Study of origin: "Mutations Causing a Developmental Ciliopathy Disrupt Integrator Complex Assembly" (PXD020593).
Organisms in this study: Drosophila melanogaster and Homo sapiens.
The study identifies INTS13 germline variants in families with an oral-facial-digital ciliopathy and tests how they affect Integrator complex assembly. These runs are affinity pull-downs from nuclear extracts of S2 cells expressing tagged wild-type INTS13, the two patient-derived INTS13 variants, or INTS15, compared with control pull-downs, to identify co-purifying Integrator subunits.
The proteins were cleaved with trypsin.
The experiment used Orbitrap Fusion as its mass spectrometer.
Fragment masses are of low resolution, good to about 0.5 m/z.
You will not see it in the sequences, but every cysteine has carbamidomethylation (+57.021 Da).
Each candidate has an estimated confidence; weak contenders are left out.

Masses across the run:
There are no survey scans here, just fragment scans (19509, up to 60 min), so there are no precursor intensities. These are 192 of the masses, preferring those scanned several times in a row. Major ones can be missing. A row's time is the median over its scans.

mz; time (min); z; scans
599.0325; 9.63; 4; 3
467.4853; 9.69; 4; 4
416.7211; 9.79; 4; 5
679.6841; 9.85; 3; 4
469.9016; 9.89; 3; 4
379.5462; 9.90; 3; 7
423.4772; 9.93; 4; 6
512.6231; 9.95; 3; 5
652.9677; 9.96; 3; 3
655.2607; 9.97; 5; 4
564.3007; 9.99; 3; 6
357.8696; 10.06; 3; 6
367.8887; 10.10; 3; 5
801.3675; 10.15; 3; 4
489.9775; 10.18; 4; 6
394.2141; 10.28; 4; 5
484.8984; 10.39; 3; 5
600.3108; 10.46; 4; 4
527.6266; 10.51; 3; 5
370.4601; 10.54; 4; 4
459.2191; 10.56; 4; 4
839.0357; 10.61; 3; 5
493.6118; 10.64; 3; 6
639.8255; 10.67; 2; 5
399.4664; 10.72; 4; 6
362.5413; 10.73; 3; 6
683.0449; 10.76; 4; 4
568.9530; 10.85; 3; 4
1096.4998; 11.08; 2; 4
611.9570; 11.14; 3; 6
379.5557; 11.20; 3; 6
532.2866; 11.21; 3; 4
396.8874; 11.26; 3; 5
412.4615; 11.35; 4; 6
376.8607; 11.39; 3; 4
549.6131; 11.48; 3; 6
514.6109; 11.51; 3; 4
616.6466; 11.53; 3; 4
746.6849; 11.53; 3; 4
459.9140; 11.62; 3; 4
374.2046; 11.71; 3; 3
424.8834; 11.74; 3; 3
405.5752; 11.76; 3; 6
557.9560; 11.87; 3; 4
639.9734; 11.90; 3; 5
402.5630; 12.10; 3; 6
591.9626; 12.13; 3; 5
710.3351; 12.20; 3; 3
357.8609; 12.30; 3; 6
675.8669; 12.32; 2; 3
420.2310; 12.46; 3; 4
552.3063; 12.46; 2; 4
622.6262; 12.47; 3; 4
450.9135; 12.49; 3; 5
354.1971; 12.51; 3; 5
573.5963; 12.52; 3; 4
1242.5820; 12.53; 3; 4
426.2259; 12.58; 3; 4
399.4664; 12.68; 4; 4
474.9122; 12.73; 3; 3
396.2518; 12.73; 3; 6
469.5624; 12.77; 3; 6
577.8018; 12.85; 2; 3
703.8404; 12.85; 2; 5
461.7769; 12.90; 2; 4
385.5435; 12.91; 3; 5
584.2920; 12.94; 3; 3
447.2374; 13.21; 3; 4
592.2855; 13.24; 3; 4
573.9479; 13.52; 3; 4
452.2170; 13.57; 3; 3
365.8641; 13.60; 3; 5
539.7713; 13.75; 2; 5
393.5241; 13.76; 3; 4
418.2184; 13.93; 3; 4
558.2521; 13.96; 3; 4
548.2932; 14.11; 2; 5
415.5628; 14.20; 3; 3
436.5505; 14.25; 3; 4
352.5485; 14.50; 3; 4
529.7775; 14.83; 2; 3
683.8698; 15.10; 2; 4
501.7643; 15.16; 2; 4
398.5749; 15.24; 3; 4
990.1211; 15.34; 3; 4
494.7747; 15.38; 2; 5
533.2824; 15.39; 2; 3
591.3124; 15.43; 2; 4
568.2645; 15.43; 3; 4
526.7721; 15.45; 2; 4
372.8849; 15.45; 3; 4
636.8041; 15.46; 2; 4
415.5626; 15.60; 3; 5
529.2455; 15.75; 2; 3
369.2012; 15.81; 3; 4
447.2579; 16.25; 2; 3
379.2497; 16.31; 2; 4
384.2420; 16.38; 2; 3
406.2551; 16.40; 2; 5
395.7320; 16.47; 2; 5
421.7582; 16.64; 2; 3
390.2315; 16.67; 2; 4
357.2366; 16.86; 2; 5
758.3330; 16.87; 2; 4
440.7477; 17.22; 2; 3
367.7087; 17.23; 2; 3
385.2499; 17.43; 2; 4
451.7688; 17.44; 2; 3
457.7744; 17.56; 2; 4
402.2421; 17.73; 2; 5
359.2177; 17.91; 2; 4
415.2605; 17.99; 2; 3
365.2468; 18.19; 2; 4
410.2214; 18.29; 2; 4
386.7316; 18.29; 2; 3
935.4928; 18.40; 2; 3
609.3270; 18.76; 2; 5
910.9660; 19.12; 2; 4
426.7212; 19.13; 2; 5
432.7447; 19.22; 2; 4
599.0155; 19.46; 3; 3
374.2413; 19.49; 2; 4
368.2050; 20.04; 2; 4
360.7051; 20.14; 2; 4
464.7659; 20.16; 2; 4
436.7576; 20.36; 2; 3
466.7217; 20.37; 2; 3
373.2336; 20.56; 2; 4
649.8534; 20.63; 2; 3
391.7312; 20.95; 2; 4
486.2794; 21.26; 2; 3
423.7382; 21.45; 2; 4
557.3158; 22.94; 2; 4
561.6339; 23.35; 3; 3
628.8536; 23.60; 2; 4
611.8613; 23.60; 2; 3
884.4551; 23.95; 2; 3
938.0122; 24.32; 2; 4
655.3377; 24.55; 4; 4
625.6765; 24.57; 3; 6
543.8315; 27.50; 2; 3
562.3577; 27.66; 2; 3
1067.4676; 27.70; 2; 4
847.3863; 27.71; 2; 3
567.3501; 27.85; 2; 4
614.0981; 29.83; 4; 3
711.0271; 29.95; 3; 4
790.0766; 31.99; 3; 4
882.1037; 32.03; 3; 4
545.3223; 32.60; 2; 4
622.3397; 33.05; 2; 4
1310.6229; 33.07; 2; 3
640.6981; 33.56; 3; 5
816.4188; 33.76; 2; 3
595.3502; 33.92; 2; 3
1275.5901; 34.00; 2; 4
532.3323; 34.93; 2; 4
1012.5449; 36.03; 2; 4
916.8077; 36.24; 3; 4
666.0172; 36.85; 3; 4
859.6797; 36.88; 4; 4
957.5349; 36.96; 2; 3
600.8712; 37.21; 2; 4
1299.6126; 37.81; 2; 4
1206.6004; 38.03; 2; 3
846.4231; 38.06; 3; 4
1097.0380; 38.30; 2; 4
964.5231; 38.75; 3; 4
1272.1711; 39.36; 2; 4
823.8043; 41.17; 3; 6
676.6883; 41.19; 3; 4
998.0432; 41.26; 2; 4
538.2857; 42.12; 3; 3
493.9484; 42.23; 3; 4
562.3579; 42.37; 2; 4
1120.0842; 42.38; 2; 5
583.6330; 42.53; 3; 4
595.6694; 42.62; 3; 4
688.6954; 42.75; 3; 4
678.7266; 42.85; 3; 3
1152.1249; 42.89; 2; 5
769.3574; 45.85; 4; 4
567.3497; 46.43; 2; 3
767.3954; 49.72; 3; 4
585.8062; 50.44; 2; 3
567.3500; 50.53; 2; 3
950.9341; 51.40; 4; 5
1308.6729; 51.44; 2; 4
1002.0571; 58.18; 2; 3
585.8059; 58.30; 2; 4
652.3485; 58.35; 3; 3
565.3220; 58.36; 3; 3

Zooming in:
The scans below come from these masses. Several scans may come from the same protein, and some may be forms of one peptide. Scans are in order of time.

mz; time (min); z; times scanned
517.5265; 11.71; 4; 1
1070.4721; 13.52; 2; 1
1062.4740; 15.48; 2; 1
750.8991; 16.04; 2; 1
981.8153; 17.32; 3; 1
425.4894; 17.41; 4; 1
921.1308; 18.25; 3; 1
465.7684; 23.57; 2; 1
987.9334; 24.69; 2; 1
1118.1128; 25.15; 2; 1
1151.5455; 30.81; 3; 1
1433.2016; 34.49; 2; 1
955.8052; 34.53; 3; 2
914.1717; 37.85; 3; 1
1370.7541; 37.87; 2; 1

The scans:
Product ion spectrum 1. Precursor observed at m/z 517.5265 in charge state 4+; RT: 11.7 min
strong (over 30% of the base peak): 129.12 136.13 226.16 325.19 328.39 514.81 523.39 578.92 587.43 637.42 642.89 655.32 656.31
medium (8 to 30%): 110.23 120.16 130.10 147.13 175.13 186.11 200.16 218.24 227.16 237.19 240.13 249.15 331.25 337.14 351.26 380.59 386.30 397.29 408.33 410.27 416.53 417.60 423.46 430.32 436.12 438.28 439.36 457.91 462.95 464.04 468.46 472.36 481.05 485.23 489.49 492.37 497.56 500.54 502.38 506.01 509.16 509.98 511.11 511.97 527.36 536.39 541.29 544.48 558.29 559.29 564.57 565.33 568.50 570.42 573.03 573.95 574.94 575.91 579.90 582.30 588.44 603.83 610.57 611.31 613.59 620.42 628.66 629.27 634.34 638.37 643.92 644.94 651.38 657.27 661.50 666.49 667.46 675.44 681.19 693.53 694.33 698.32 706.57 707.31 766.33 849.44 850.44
Rank 1: NVHLNAHQNQQQPQVIAK
Probability correct: 99%
From: Protein split ends (spen, Q8SX83, Drosophila melanogaster)
Peak labels: 147.13 y1, 218.24 y2, 331.25 y3, 430.32 y4, 558.29 y5, 655.32 y6, 328.39 y6^2, 351.26 b3, 325.19 b6^2, 457.91 b8^2, 514.81 b9^2, 578.92 b10^2, 642.89 b11^2, 129.12 y1-H2O, 200.16 y2-H2O, 637.42 y6-H2O, 186.11 a2, 656.31 y6 isotope

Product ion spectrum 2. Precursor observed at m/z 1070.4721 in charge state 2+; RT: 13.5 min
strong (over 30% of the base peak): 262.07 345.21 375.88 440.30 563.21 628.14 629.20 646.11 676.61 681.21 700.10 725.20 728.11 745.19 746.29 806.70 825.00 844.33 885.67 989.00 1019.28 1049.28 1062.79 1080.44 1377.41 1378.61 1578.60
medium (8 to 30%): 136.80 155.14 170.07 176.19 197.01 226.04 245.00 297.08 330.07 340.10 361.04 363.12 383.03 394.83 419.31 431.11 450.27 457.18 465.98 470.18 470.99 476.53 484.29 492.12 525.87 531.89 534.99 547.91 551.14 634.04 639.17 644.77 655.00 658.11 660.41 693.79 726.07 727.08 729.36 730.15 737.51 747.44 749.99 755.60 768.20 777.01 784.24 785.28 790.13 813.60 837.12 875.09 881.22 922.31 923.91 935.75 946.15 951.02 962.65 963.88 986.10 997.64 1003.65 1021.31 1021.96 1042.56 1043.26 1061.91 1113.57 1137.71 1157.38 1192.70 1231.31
Rank 1: NM[Oxidation]TEATVPNSPTTNDTSSEK
Probability correct: 90%
From: Protein split ends (spen, Q8SX83, Drosophila melanogaster)
Peak labels: 450.27 y4, 551.14 y5, 881.22 y8, 1377.41 y13, 825.00 y16^2, 262.07 b2, 492.12 b4, 563.21 b5, 245.00 b2-NH3, 646.11 b6-H2O, 745.19 b7-H2O, 345.21 b3-H2O or y3-H2O, 363.12 b3 or y3, 746.29 b7-H2O isotope

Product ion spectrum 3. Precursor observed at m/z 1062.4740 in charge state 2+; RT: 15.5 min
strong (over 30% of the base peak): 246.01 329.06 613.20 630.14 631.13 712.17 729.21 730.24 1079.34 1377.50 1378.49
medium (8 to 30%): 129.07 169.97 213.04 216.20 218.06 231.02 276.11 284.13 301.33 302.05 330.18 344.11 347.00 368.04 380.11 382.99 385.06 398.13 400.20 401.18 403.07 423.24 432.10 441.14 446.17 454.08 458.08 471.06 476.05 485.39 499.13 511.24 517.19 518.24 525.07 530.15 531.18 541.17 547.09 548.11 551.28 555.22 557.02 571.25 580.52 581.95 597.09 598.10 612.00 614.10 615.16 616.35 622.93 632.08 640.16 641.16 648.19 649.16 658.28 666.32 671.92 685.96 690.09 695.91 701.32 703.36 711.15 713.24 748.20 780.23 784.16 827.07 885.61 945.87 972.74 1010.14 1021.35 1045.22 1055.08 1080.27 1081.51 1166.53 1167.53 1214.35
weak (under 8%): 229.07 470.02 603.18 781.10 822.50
Against scan 2, the neutral mass is about 16.00 Da lighter. Recurring here: scan 2's y5 and y13. Shifted by that mass: scan 2's b2 to 246.01, b4 to 476.05, b5 to 547.09.
Rank 1: NMTEATVPNSPTTNDTSSEK
Probability correct: 99%
From: Protein split ends (spen, Q8SX83, Drosophila melanogaster)
Peak labels: 276.11 y2, 551.28 y5, 666.32 y6, 780.23 y7, 1079.34 y10, 1166.53 y11, 1377.50 y13, 246.01 b2, 347.00 b3, 476.05 b4, 547.09 b5, 648.19 b6, 432.10 y4-H2O, 649.16 y6-NH3, 229.07 b2-NH3, 329.06 b3-H2O, 458.08 b4-H2O, 530.15 b5-NH3, 630.14 b6-H2O, 729.21 b7-H2O, 218.06 a2, 631.13 b6-H2O isotope, 730.24 b7-H2O isotope, 1080.27 y10 isotope, 1378.49 y13 isotope

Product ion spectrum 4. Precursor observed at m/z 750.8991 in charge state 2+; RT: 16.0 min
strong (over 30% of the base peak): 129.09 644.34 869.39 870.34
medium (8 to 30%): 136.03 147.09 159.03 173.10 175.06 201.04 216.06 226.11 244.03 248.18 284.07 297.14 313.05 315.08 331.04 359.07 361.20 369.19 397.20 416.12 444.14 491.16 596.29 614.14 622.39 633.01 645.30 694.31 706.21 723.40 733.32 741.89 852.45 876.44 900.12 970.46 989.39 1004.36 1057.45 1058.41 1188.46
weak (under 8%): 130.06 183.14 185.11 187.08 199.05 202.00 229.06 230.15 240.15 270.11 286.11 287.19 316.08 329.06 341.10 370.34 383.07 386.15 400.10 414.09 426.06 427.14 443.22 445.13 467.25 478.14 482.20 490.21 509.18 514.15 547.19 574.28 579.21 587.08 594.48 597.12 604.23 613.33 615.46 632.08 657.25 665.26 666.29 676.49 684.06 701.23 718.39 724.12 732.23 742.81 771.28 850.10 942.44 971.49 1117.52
Rank 1: LSNESTPQPSVITK
Probability correct: 99%
From: Protein split ends (spen, Q8SX83, Drosophila melanogaster)
Peak labels: 147.09 y1, 248.18 y2, 361.20 y3, 547.19 y5, 644.34 y6, 869.39 y8, 970.46 y9, 1057.45 y10, 694.31 y13^2, 201.04 b2, 315.08 b3, 444.14 b4, 129.09 y1-H2O, 230.15 y2-H2O, 443.22 y4-NH3, 852.45 y8-NH3, 183.14 b2-H2O, 297.14 b3-H2O, 426.06 b4-H2O, 427.14 b4-NH3, 514.15 b5-NH3, 614.14 b6-H2O, 173.10 a2, 287.19 a3, 416.12 a4, 604.23 a6, 741.89 parent-H2O^2, 645.30 y6 isotope, 870.34 y8 isotope, 971.49 y9 isotope, 1058.41 y10 isotope

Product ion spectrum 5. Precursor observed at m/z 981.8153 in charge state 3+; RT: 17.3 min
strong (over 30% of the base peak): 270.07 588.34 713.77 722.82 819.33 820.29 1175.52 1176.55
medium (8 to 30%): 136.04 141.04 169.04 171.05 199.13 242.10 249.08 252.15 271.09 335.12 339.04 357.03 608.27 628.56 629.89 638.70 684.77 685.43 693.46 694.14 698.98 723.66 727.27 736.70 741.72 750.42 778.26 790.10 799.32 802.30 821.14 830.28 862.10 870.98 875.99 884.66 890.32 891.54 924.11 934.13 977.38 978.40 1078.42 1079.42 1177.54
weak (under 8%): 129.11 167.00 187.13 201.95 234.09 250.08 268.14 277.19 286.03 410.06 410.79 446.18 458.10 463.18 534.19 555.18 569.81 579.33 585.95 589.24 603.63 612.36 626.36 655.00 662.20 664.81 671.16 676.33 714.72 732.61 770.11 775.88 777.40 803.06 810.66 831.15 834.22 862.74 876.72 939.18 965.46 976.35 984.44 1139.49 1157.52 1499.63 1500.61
Rank 1: IYNSSGAHPSTSPSLPATPTSAPSTAQTSK
Probability correct: 99%
From: Protein split ends (spen, Q8SX83, Drosophila melanogaster)
Peak labels: 234.09 y2, 335.12 y3, 463.18 y4, 534.19 y5, 819.33 y8, 890.32 y9, 977.38 y10, 1078.42 y11, 1175.52 y12, 588.34 y12^2, 638.70 y13^2, 722.82 y15^2, 965.46 y20^2, 277.19 b2, 830.28 b8, 694.14 b14^2, 1499.63 b15, 750.42 b15^2, 799.32 b16^2, 884.66 b18^2, 129.11 y1-H2O, 1157.52 y12-H2O, 713.77 y15-H2O^2, 790.10 b16-H2O^2, 875.99 b18-H2O^2, 249.08 a2, 802.30 y8-NH3 or a8, 136.04 immonium Y, 820.29 y8 isotope, 831.15 b8 isotope, 978.40 y10 isotope, 1176.55 y12 isotope

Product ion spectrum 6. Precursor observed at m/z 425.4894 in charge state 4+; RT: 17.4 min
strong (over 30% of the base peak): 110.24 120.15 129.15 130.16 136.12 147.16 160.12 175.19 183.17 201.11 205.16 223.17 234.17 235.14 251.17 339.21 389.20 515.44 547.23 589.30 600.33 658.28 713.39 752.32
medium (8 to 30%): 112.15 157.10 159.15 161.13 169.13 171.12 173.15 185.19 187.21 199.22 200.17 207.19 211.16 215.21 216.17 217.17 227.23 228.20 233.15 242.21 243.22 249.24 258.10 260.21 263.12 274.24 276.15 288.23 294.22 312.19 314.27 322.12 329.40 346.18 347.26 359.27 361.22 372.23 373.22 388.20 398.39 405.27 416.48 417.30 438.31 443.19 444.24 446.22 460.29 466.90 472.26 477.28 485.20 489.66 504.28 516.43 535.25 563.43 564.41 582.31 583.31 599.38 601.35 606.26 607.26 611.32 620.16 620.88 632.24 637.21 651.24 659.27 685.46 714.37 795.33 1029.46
Rank 1: MTPIQVPHHPTIISK
Probability correct: 99%
From: Protein split ends (spen, Q8SX83, Drosophila melanogaster)
Peak labels: 147.16 y1, 234.17 y2, 347.26 y3, 460.29 y4, 658.28 y6, 398.39 y7^2, 466.90 y8^2, 1029.46 y9, 515.44 y9^2, 685.46 y12^2, 233.15 b2, 443.19 b4, 129.15 y1-H2O, 205.16 a2, 110.24 immonium H

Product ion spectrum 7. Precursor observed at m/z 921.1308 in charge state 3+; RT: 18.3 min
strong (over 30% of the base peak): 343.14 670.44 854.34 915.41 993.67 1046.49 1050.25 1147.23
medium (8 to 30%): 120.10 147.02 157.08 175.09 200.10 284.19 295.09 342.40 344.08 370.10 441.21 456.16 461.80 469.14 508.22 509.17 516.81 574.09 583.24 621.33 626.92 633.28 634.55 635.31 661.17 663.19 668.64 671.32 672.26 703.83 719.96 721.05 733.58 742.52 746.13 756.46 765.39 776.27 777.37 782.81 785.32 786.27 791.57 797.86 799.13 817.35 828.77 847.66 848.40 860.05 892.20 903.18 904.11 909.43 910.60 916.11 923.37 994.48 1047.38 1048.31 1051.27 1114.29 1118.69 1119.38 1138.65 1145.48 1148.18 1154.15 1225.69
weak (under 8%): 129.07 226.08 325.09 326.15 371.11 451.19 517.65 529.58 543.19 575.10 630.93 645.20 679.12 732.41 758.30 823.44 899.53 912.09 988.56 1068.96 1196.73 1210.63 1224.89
Rank 1: SPQGVGHLGGSTSIFASQQHNSQLPAR
Probability correct: 99%
From: Protein split ends (spen, Q8SX83, Drosophila melanogaster)
Peak labels: 175.09 y1, 343.14 y3, 456.16 y4, 671.32 y6, 785.32 y7, 461.80 y8^2, 633.28 y11^2, 742.52 y13^2, 799.13 y14^2, 993.67 y19^2, 1050.25 y20^2, 1118.69 y21^2, 1147.23 y22^2, 1196.73 y23^2, 1224.89 y24^2, 370.10 b4, 469.14 b5, 663.19 b7, 776.27 b8, 583.24 b13^2, 1046.49 b21^2, 325.09 y3-H2O, 326.15 y3-NH3, 295.09 b3-H2O, 451.19 b5-H2O, 645.20 b7-H2O, 758.30 b8-H2O, 630.93 b14-H2O^2, 441.21 a5, 915.41 parent-H2O^3, 120.10 immonium F, 672.26 y6 isotope, 786.27 y7 isotope

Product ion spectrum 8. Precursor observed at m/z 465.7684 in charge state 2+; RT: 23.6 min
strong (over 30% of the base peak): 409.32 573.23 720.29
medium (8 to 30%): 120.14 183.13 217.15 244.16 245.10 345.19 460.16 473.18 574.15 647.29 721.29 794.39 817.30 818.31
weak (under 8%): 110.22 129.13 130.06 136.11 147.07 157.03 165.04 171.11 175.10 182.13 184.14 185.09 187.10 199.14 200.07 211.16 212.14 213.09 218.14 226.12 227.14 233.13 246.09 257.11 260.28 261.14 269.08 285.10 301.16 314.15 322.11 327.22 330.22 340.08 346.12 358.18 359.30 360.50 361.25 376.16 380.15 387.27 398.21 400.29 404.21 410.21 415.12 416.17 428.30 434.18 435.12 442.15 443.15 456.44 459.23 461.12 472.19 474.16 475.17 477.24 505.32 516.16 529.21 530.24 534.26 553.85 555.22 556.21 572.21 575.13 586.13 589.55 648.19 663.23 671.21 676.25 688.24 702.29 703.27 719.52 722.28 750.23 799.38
Rank 1: LPFLDTPK
Probability correct: 99%
From: Protein split ends (spen, Q8SX83, Drosophila melanogaster)
Peak labels: 147.07 y1, 244.16 y2, 345.19 y3, 460.16 y4, 573.23 y5, 720.29 y6, 817.30 y7, 409.32 y7^2, 211.16 b2, 358.18 b3, 129.13 y1-H2O, 226.12 y2-H2O, 442.15 y4-H2O, 555.22 y5-H2O, 702.29 y6-H2O, 799.38 y7-H2O, 183.13 a2, 330.22 a3, 120.14 immonium F, 359.30 b3 isotope, 461.12 y4 isotope, 574.15 y5 isotope, 703.27 y6-H2O isotope, 721.29 y6 isotope, 818.31 y7 isotope

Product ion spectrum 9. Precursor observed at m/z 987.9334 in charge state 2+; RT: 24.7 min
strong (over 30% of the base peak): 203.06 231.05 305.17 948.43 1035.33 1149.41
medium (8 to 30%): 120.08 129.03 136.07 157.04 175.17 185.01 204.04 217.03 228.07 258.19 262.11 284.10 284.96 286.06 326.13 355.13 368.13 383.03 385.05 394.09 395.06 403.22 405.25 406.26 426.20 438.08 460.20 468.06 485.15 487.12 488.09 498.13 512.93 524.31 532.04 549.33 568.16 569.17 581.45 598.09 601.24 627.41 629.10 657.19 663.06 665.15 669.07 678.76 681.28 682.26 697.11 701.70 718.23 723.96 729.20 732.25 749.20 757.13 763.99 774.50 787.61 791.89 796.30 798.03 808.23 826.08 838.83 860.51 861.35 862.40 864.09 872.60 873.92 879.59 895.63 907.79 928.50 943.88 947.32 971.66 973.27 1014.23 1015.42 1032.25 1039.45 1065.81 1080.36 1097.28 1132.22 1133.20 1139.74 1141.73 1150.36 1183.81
Rank 1: TELGDFYNSSEYTYTGK
Probability correct: 99%
From: Protein split ends (spen, Q8SX83, Drosophila melanogaster)
Peak labels: 204.04 y2, 305.17 y3, 468.06 y4, 569.17 y5, 732.25 y6, 861.35 y7, 948.43 y8, 1035.33 y9, 1149.41 y10, 231.05 b2, 129.03 y1-H2O, 326.13 b3-H2O, 383.03 b4-H2O, 498.13 b5-H2O, 808.23 b7-H2O, 203.06 a2, 120.08 immonium F, 136.07 immonium Y, 1150.36 y10 isotope

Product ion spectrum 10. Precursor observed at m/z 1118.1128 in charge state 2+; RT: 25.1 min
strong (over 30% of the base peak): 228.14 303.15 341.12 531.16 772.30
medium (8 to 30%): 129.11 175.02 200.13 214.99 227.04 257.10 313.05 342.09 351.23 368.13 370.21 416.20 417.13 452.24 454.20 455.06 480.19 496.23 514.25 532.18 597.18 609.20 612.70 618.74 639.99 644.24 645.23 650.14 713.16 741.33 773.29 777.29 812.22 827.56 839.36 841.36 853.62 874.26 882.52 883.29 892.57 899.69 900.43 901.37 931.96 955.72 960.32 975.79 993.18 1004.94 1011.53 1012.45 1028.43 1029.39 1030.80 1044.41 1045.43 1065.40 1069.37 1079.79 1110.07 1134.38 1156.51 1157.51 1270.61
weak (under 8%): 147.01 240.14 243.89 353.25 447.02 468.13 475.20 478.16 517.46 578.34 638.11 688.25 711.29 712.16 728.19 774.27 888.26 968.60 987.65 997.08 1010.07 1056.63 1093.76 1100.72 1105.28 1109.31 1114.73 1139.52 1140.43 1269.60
Rank 1: NLLLQQQQLQQQQLDIQR
Probability correct: 99%
From: Protein split ends (spen, Q8SX83, Drosophila melanogaster)
Peak labels: 175.02 y1, 303.15 y2, 416.20 y3, 531.16 y4, 644.24 y5, 772.30 y6, 900.43 y7, 1028.43 y8, 1156.51 y9, 1269.60 y10, 827.56 y13^2, 228.14 b2, 341.12 b3, 454.20 b4, 1139.52 y9-NH3, 200.13 a2, 313.05 a3, 532.18 y4 isotope, 1029.39 y8 isotope, 1157.51 y9 isotope

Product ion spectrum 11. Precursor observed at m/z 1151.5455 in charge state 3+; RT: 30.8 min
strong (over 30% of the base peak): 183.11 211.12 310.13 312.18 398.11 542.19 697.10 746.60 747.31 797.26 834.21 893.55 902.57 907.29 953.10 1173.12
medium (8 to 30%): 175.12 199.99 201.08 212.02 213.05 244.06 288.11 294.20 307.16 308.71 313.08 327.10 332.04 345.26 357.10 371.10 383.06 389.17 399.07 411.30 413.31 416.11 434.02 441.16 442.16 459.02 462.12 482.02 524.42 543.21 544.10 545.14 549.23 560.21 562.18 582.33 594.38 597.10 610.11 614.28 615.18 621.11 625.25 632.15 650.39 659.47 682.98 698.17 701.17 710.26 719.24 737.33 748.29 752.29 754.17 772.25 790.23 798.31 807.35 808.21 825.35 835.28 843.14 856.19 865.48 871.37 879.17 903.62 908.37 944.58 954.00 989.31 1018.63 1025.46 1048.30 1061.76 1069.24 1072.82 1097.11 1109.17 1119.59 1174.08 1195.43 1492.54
Rank 1: SSSTADTSAAQTPLVMTPLTPSIFDVHSSSECK
Probability correct: 99%
From: Protein split ends (spen, Q8SX83, Drosophila melanogaster)
Peak labels: 307.16 y2, 610.11 y5, 697.10 y6, 834.21 y7, 1048.30 y9, 1195.43 y10, 1492.54 y13, 746.60 y13^2, 797.26 y14^2, 902.57 y16^2, 953.10 y17^2, 1018.63 y18^2, 1173.12 y21^2, 175.12 b2, 434.02 b5, 549.23 b6, 737.33 b8, 808.21 b9, 879.17 b10, 825.35 b17^2, 1072.82 b22^2, 244.06 b3-H2O, 416.11 b5-H2O, 632.15 b7-H2O, 719.24 b8-H2O, 790.23 b9-H2O, 989.31 b11-H2O, 835.28 y7 isotope

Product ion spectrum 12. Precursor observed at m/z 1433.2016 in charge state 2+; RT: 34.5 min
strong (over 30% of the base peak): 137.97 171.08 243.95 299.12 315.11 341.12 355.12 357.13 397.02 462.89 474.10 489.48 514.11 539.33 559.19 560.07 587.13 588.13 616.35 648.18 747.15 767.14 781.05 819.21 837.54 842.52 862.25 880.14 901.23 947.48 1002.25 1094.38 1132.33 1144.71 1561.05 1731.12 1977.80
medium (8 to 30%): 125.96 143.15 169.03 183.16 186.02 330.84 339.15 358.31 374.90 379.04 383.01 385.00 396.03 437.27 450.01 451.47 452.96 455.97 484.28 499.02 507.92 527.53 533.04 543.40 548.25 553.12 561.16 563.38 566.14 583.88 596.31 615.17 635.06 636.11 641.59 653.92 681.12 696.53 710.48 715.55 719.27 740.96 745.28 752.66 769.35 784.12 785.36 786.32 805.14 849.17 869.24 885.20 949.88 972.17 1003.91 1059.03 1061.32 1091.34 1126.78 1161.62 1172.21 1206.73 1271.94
Rank 1: ISESAVQSISAEFNSTSLLDNIADEPK
Probability correct: 90%
From: Protein split ends (spen, Q8SX83, Drosophila melanogaster)
Peak labels: 243.95 y2, 559.19 y5, 786.32 y7, 901.23 y8, 587.13 b6, 1002.25 b10, 784.12 b8-H2O, 785.36 b8-NH3, 560.07 y5 isotope

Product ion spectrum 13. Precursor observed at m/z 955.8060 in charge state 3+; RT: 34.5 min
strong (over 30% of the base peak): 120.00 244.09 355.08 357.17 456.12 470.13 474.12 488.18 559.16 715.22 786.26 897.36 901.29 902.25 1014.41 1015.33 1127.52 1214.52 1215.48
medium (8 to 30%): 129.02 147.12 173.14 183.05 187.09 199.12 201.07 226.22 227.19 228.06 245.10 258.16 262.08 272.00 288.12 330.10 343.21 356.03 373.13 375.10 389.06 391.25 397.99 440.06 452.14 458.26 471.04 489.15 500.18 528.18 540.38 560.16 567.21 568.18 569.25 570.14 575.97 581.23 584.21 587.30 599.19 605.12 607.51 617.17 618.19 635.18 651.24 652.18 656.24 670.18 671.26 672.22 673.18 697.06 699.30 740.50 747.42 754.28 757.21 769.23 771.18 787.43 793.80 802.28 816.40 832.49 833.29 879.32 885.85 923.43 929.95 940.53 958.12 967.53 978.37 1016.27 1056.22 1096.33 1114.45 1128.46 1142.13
Same neutral mass as scan 12, in a different charge state and at about the same time. Shared peaks include that scan's b6, y2, y5, y7 and y8.
Rank 1: ISESAVQSISAEFNSTSLLDNIADEPK
Probability correct: 99%
From: Protein split ends (spen, Q8SX83, Drosophila melanogaster)
Peak labels: 147.12 y1, 244.09 y2, 373.13 y3, 559.16 y5, 672.22 y6, 786.26 y7, 901.29 y8, 1014.41 y9, 1127.52 y10, 1214.52 y11, 832.49 y15^2, 201.07 b2, 330.10 b3, 587.30 b6, 715.22 b7, 802.28 b8, 129.02 y1-H2O, 355.08 y3-H2O, 183.05 b2-H2O, 569.25 b6-H2O, 470.13 b5-H2O or y4-H2O, 488.18 y4 or b5, 897.36 y16^2 or b9-H2O, 120.00 immonium F, 560.16 y5 isotope, 787.43 y7 isotope, 902.25 y8 isotope, 1015.33 y9 isotope, 1128.46 y10 isotope

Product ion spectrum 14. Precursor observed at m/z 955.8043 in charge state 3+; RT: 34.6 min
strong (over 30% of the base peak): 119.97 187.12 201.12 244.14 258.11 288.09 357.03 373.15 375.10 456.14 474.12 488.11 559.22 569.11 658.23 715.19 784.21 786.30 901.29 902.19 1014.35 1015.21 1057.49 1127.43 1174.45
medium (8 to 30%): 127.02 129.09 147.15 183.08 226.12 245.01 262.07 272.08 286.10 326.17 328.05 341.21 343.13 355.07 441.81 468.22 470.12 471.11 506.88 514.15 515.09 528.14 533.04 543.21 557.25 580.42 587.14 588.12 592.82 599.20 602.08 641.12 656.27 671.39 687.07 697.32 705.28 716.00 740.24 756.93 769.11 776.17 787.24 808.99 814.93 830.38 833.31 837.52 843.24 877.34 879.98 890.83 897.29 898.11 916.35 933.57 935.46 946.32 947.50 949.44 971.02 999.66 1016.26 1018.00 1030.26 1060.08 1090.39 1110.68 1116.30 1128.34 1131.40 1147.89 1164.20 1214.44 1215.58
The same neutral mass as scan 12, in a different charge state and at about the same time. Recurring here: that scan's b6, y2, y5, y7 and y8.
Rank 1: ISESAVQSISAEFNSTSLLDNIADEPK
Probability correct: 99%
From: Protein split ends (spen, Q8SX83, Drosophila melanogaster)
Peak labels: 147.15 y1, 244.14 y2, 373.15 y3, 187.12 y3^2, 559.22 y5, 786.30 y7, 901.29 y8, 1014.35 y9, 1127.43 y10, 1214.44 y11, 658.23 y12^2, 201.12 b2, 587.14 b6, 715.19 b7, 355.07 y3-H2O, 183.08 b2-H2O, 697.32 b7-H2O, 470.12 b5-H2O or y4-H2O, 488.11 y4 or b5, 897.29 b9-H2O or y16^2, 119.97 immonium F, 787.24 y7 isotope, 902.19 y8 isotope, 1128.34 y10 isotope, 1215.58 y11 isotope

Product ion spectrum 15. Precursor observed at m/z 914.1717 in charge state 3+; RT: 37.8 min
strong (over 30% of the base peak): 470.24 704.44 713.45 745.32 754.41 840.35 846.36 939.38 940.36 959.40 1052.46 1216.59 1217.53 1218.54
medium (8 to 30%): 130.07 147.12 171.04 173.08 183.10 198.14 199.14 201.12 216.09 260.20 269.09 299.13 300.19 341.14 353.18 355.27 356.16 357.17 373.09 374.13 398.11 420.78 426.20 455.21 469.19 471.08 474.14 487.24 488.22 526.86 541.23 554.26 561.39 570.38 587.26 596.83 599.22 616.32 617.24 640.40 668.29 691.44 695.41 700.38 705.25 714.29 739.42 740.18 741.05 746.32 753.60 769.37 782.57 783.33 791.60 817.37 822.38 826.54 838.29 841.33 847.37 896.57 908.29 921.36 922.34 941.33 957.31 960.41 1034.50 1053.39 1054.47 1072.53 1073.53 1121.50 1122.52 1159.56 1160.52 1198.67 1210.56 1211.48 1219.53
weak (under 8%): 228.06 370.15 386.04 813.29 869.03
Rank 1: TPTPTTGLAVISANTVGSLLTEENLIK
Probability correct: 99%
From: Protein split ends (spen, Q8SX83, Drosophila melanogaster)
Peak labels: 147.12 y1, 260.20 y2, 487.24 y4, 616.32 y5, 745.32 y6, 846.36 y7, 959.40 y8, 1072.53 y9, 1159.56 y10, 1216.59 y11, 599.22 b6, 769.37 b8, 840.35 b9, 939.38 b10, 1052.46 b11, 1210.56 b13, 713.45 b15^2, 791.60 b17^2, 356.16 y3-NH3, 469.19 y4-H2O, 822.38 b9-H2O, 1121.50 b12-H2O, 704.44 b15-H2O^2, 171.04 a2, 373.09 y3 or y6^2, 908.29 parent-H2O^3, 488.22 y4 isotope, 746.32 y6 isotope, 841.33 b9 isotope, 847.37 y7 isotope, 940.36 b10 isotope, 960.41 y8 isotope, 1053.39 b11 isotope, 1073.53 y9 isotope, 1122.52 b12-H2O isotope, 1160.52 y10 isotope, 1217.53 y11 isotope

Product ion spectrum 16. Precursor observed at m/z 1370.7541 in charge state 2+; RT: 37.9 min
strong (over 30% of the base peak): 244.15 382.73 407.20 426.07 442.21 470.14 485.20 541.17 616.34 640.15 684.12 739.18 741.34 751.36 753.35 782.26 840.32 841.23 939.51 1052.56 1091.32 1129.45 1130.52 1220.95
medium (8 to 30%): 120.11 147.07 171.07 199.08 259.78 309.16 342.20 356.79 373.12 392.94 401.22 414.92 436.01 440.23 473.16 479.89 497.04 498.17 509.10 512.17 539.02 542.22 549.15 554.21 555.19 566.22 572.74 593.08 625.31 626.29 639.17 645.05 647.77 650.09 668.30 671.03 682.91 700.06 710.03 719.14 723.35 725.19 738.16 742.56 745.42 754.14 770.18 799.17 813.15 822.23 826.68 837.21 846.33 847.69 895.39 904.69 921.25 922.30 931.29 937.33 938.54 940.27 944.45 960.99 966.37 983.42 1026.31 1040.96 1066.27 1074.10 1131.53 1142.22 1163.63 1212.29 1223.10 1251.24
The same neutral mass as scan 15, at another charge and at about the same time. Recurring here: scan 15's b9, b10, b11, y1, y5, y6 and y7.
Rank 1: TPTPTTGLAVISANTVGSLLTEENLIK
Probability correct: 90%
From: Protein split ends (spen, Q8SX83, Drosophila melanogaster)
Peak labels: 147.07 y1, 373.12 y3, 616.34 y5, 745.42 y6, 846.33 y7, 199.08 b2, 498.17 b5, 840.32 b9, 939.51 b10, 1052.56 b11, 751.36 b8-H2O, 171.07 a2, 741.34 a8, 841.23 b9 isotope

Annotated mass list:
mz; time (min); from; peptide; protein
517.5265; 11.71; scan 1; NVHLNAHQNQQQPQVIAK; spen
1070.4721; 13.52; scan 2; NM[Oxidation]TEATVPNSPTTNDTSSEK; spen
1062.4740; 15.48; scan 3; NMTEATVPNSPTTNDTSSEK; spen
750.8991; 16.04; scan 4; LSNESTPQPSVITK; spen
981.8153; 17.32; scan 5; IYNSSGAHPSTSPSLPATPTSAPSTAQTSK; spen
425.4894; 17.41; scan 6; MTPIQVPHHPTIISK; spen
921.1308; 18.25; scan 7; SPQGVGHLGGSTSIFASQQHNSQLPAR; spen
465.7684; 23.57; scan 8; LPFLDTPK; spen
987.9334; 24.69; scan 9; TELGDFYNSSEYTYTGK; spen
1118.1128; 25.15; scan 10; NLLLQQQQLQQQQLDIQR; spen
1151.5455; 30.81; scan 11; SSSTADTSAAQTPLVMTPLTPSIFDVHSSSECK; spen
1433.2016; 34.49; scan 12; ISESAVQSISAEFNSTSLLDNIADEPK; spen
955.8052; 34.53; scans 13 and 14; ISESAVQSISAEFNSTSLLDNIADEPK; spen
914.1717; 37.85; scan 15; TPTPTTGLAVISANTVGSLLTEENLIK; spen
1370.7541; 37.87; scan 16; TPTPTTGLAVISANTVGSLLTEENLIK; spen

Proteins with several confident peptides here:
- Scans 1, 2, 3, 4, 5, 6, 7, 8, 9, 10, 11, 12, 13, 14, 15 and 16: 12 peptides of Protein split ends (spen, Q8SX83, Drosophila melanogaster). These scans cover residues 2645-2661, 2682-2714, 2755-2774, 2800-2829, 3233-3259, 3475-3496, 3764-3778, 3806-3823, 3973-3999, 4144-4170 and 4351-4368 of its 5560 residues.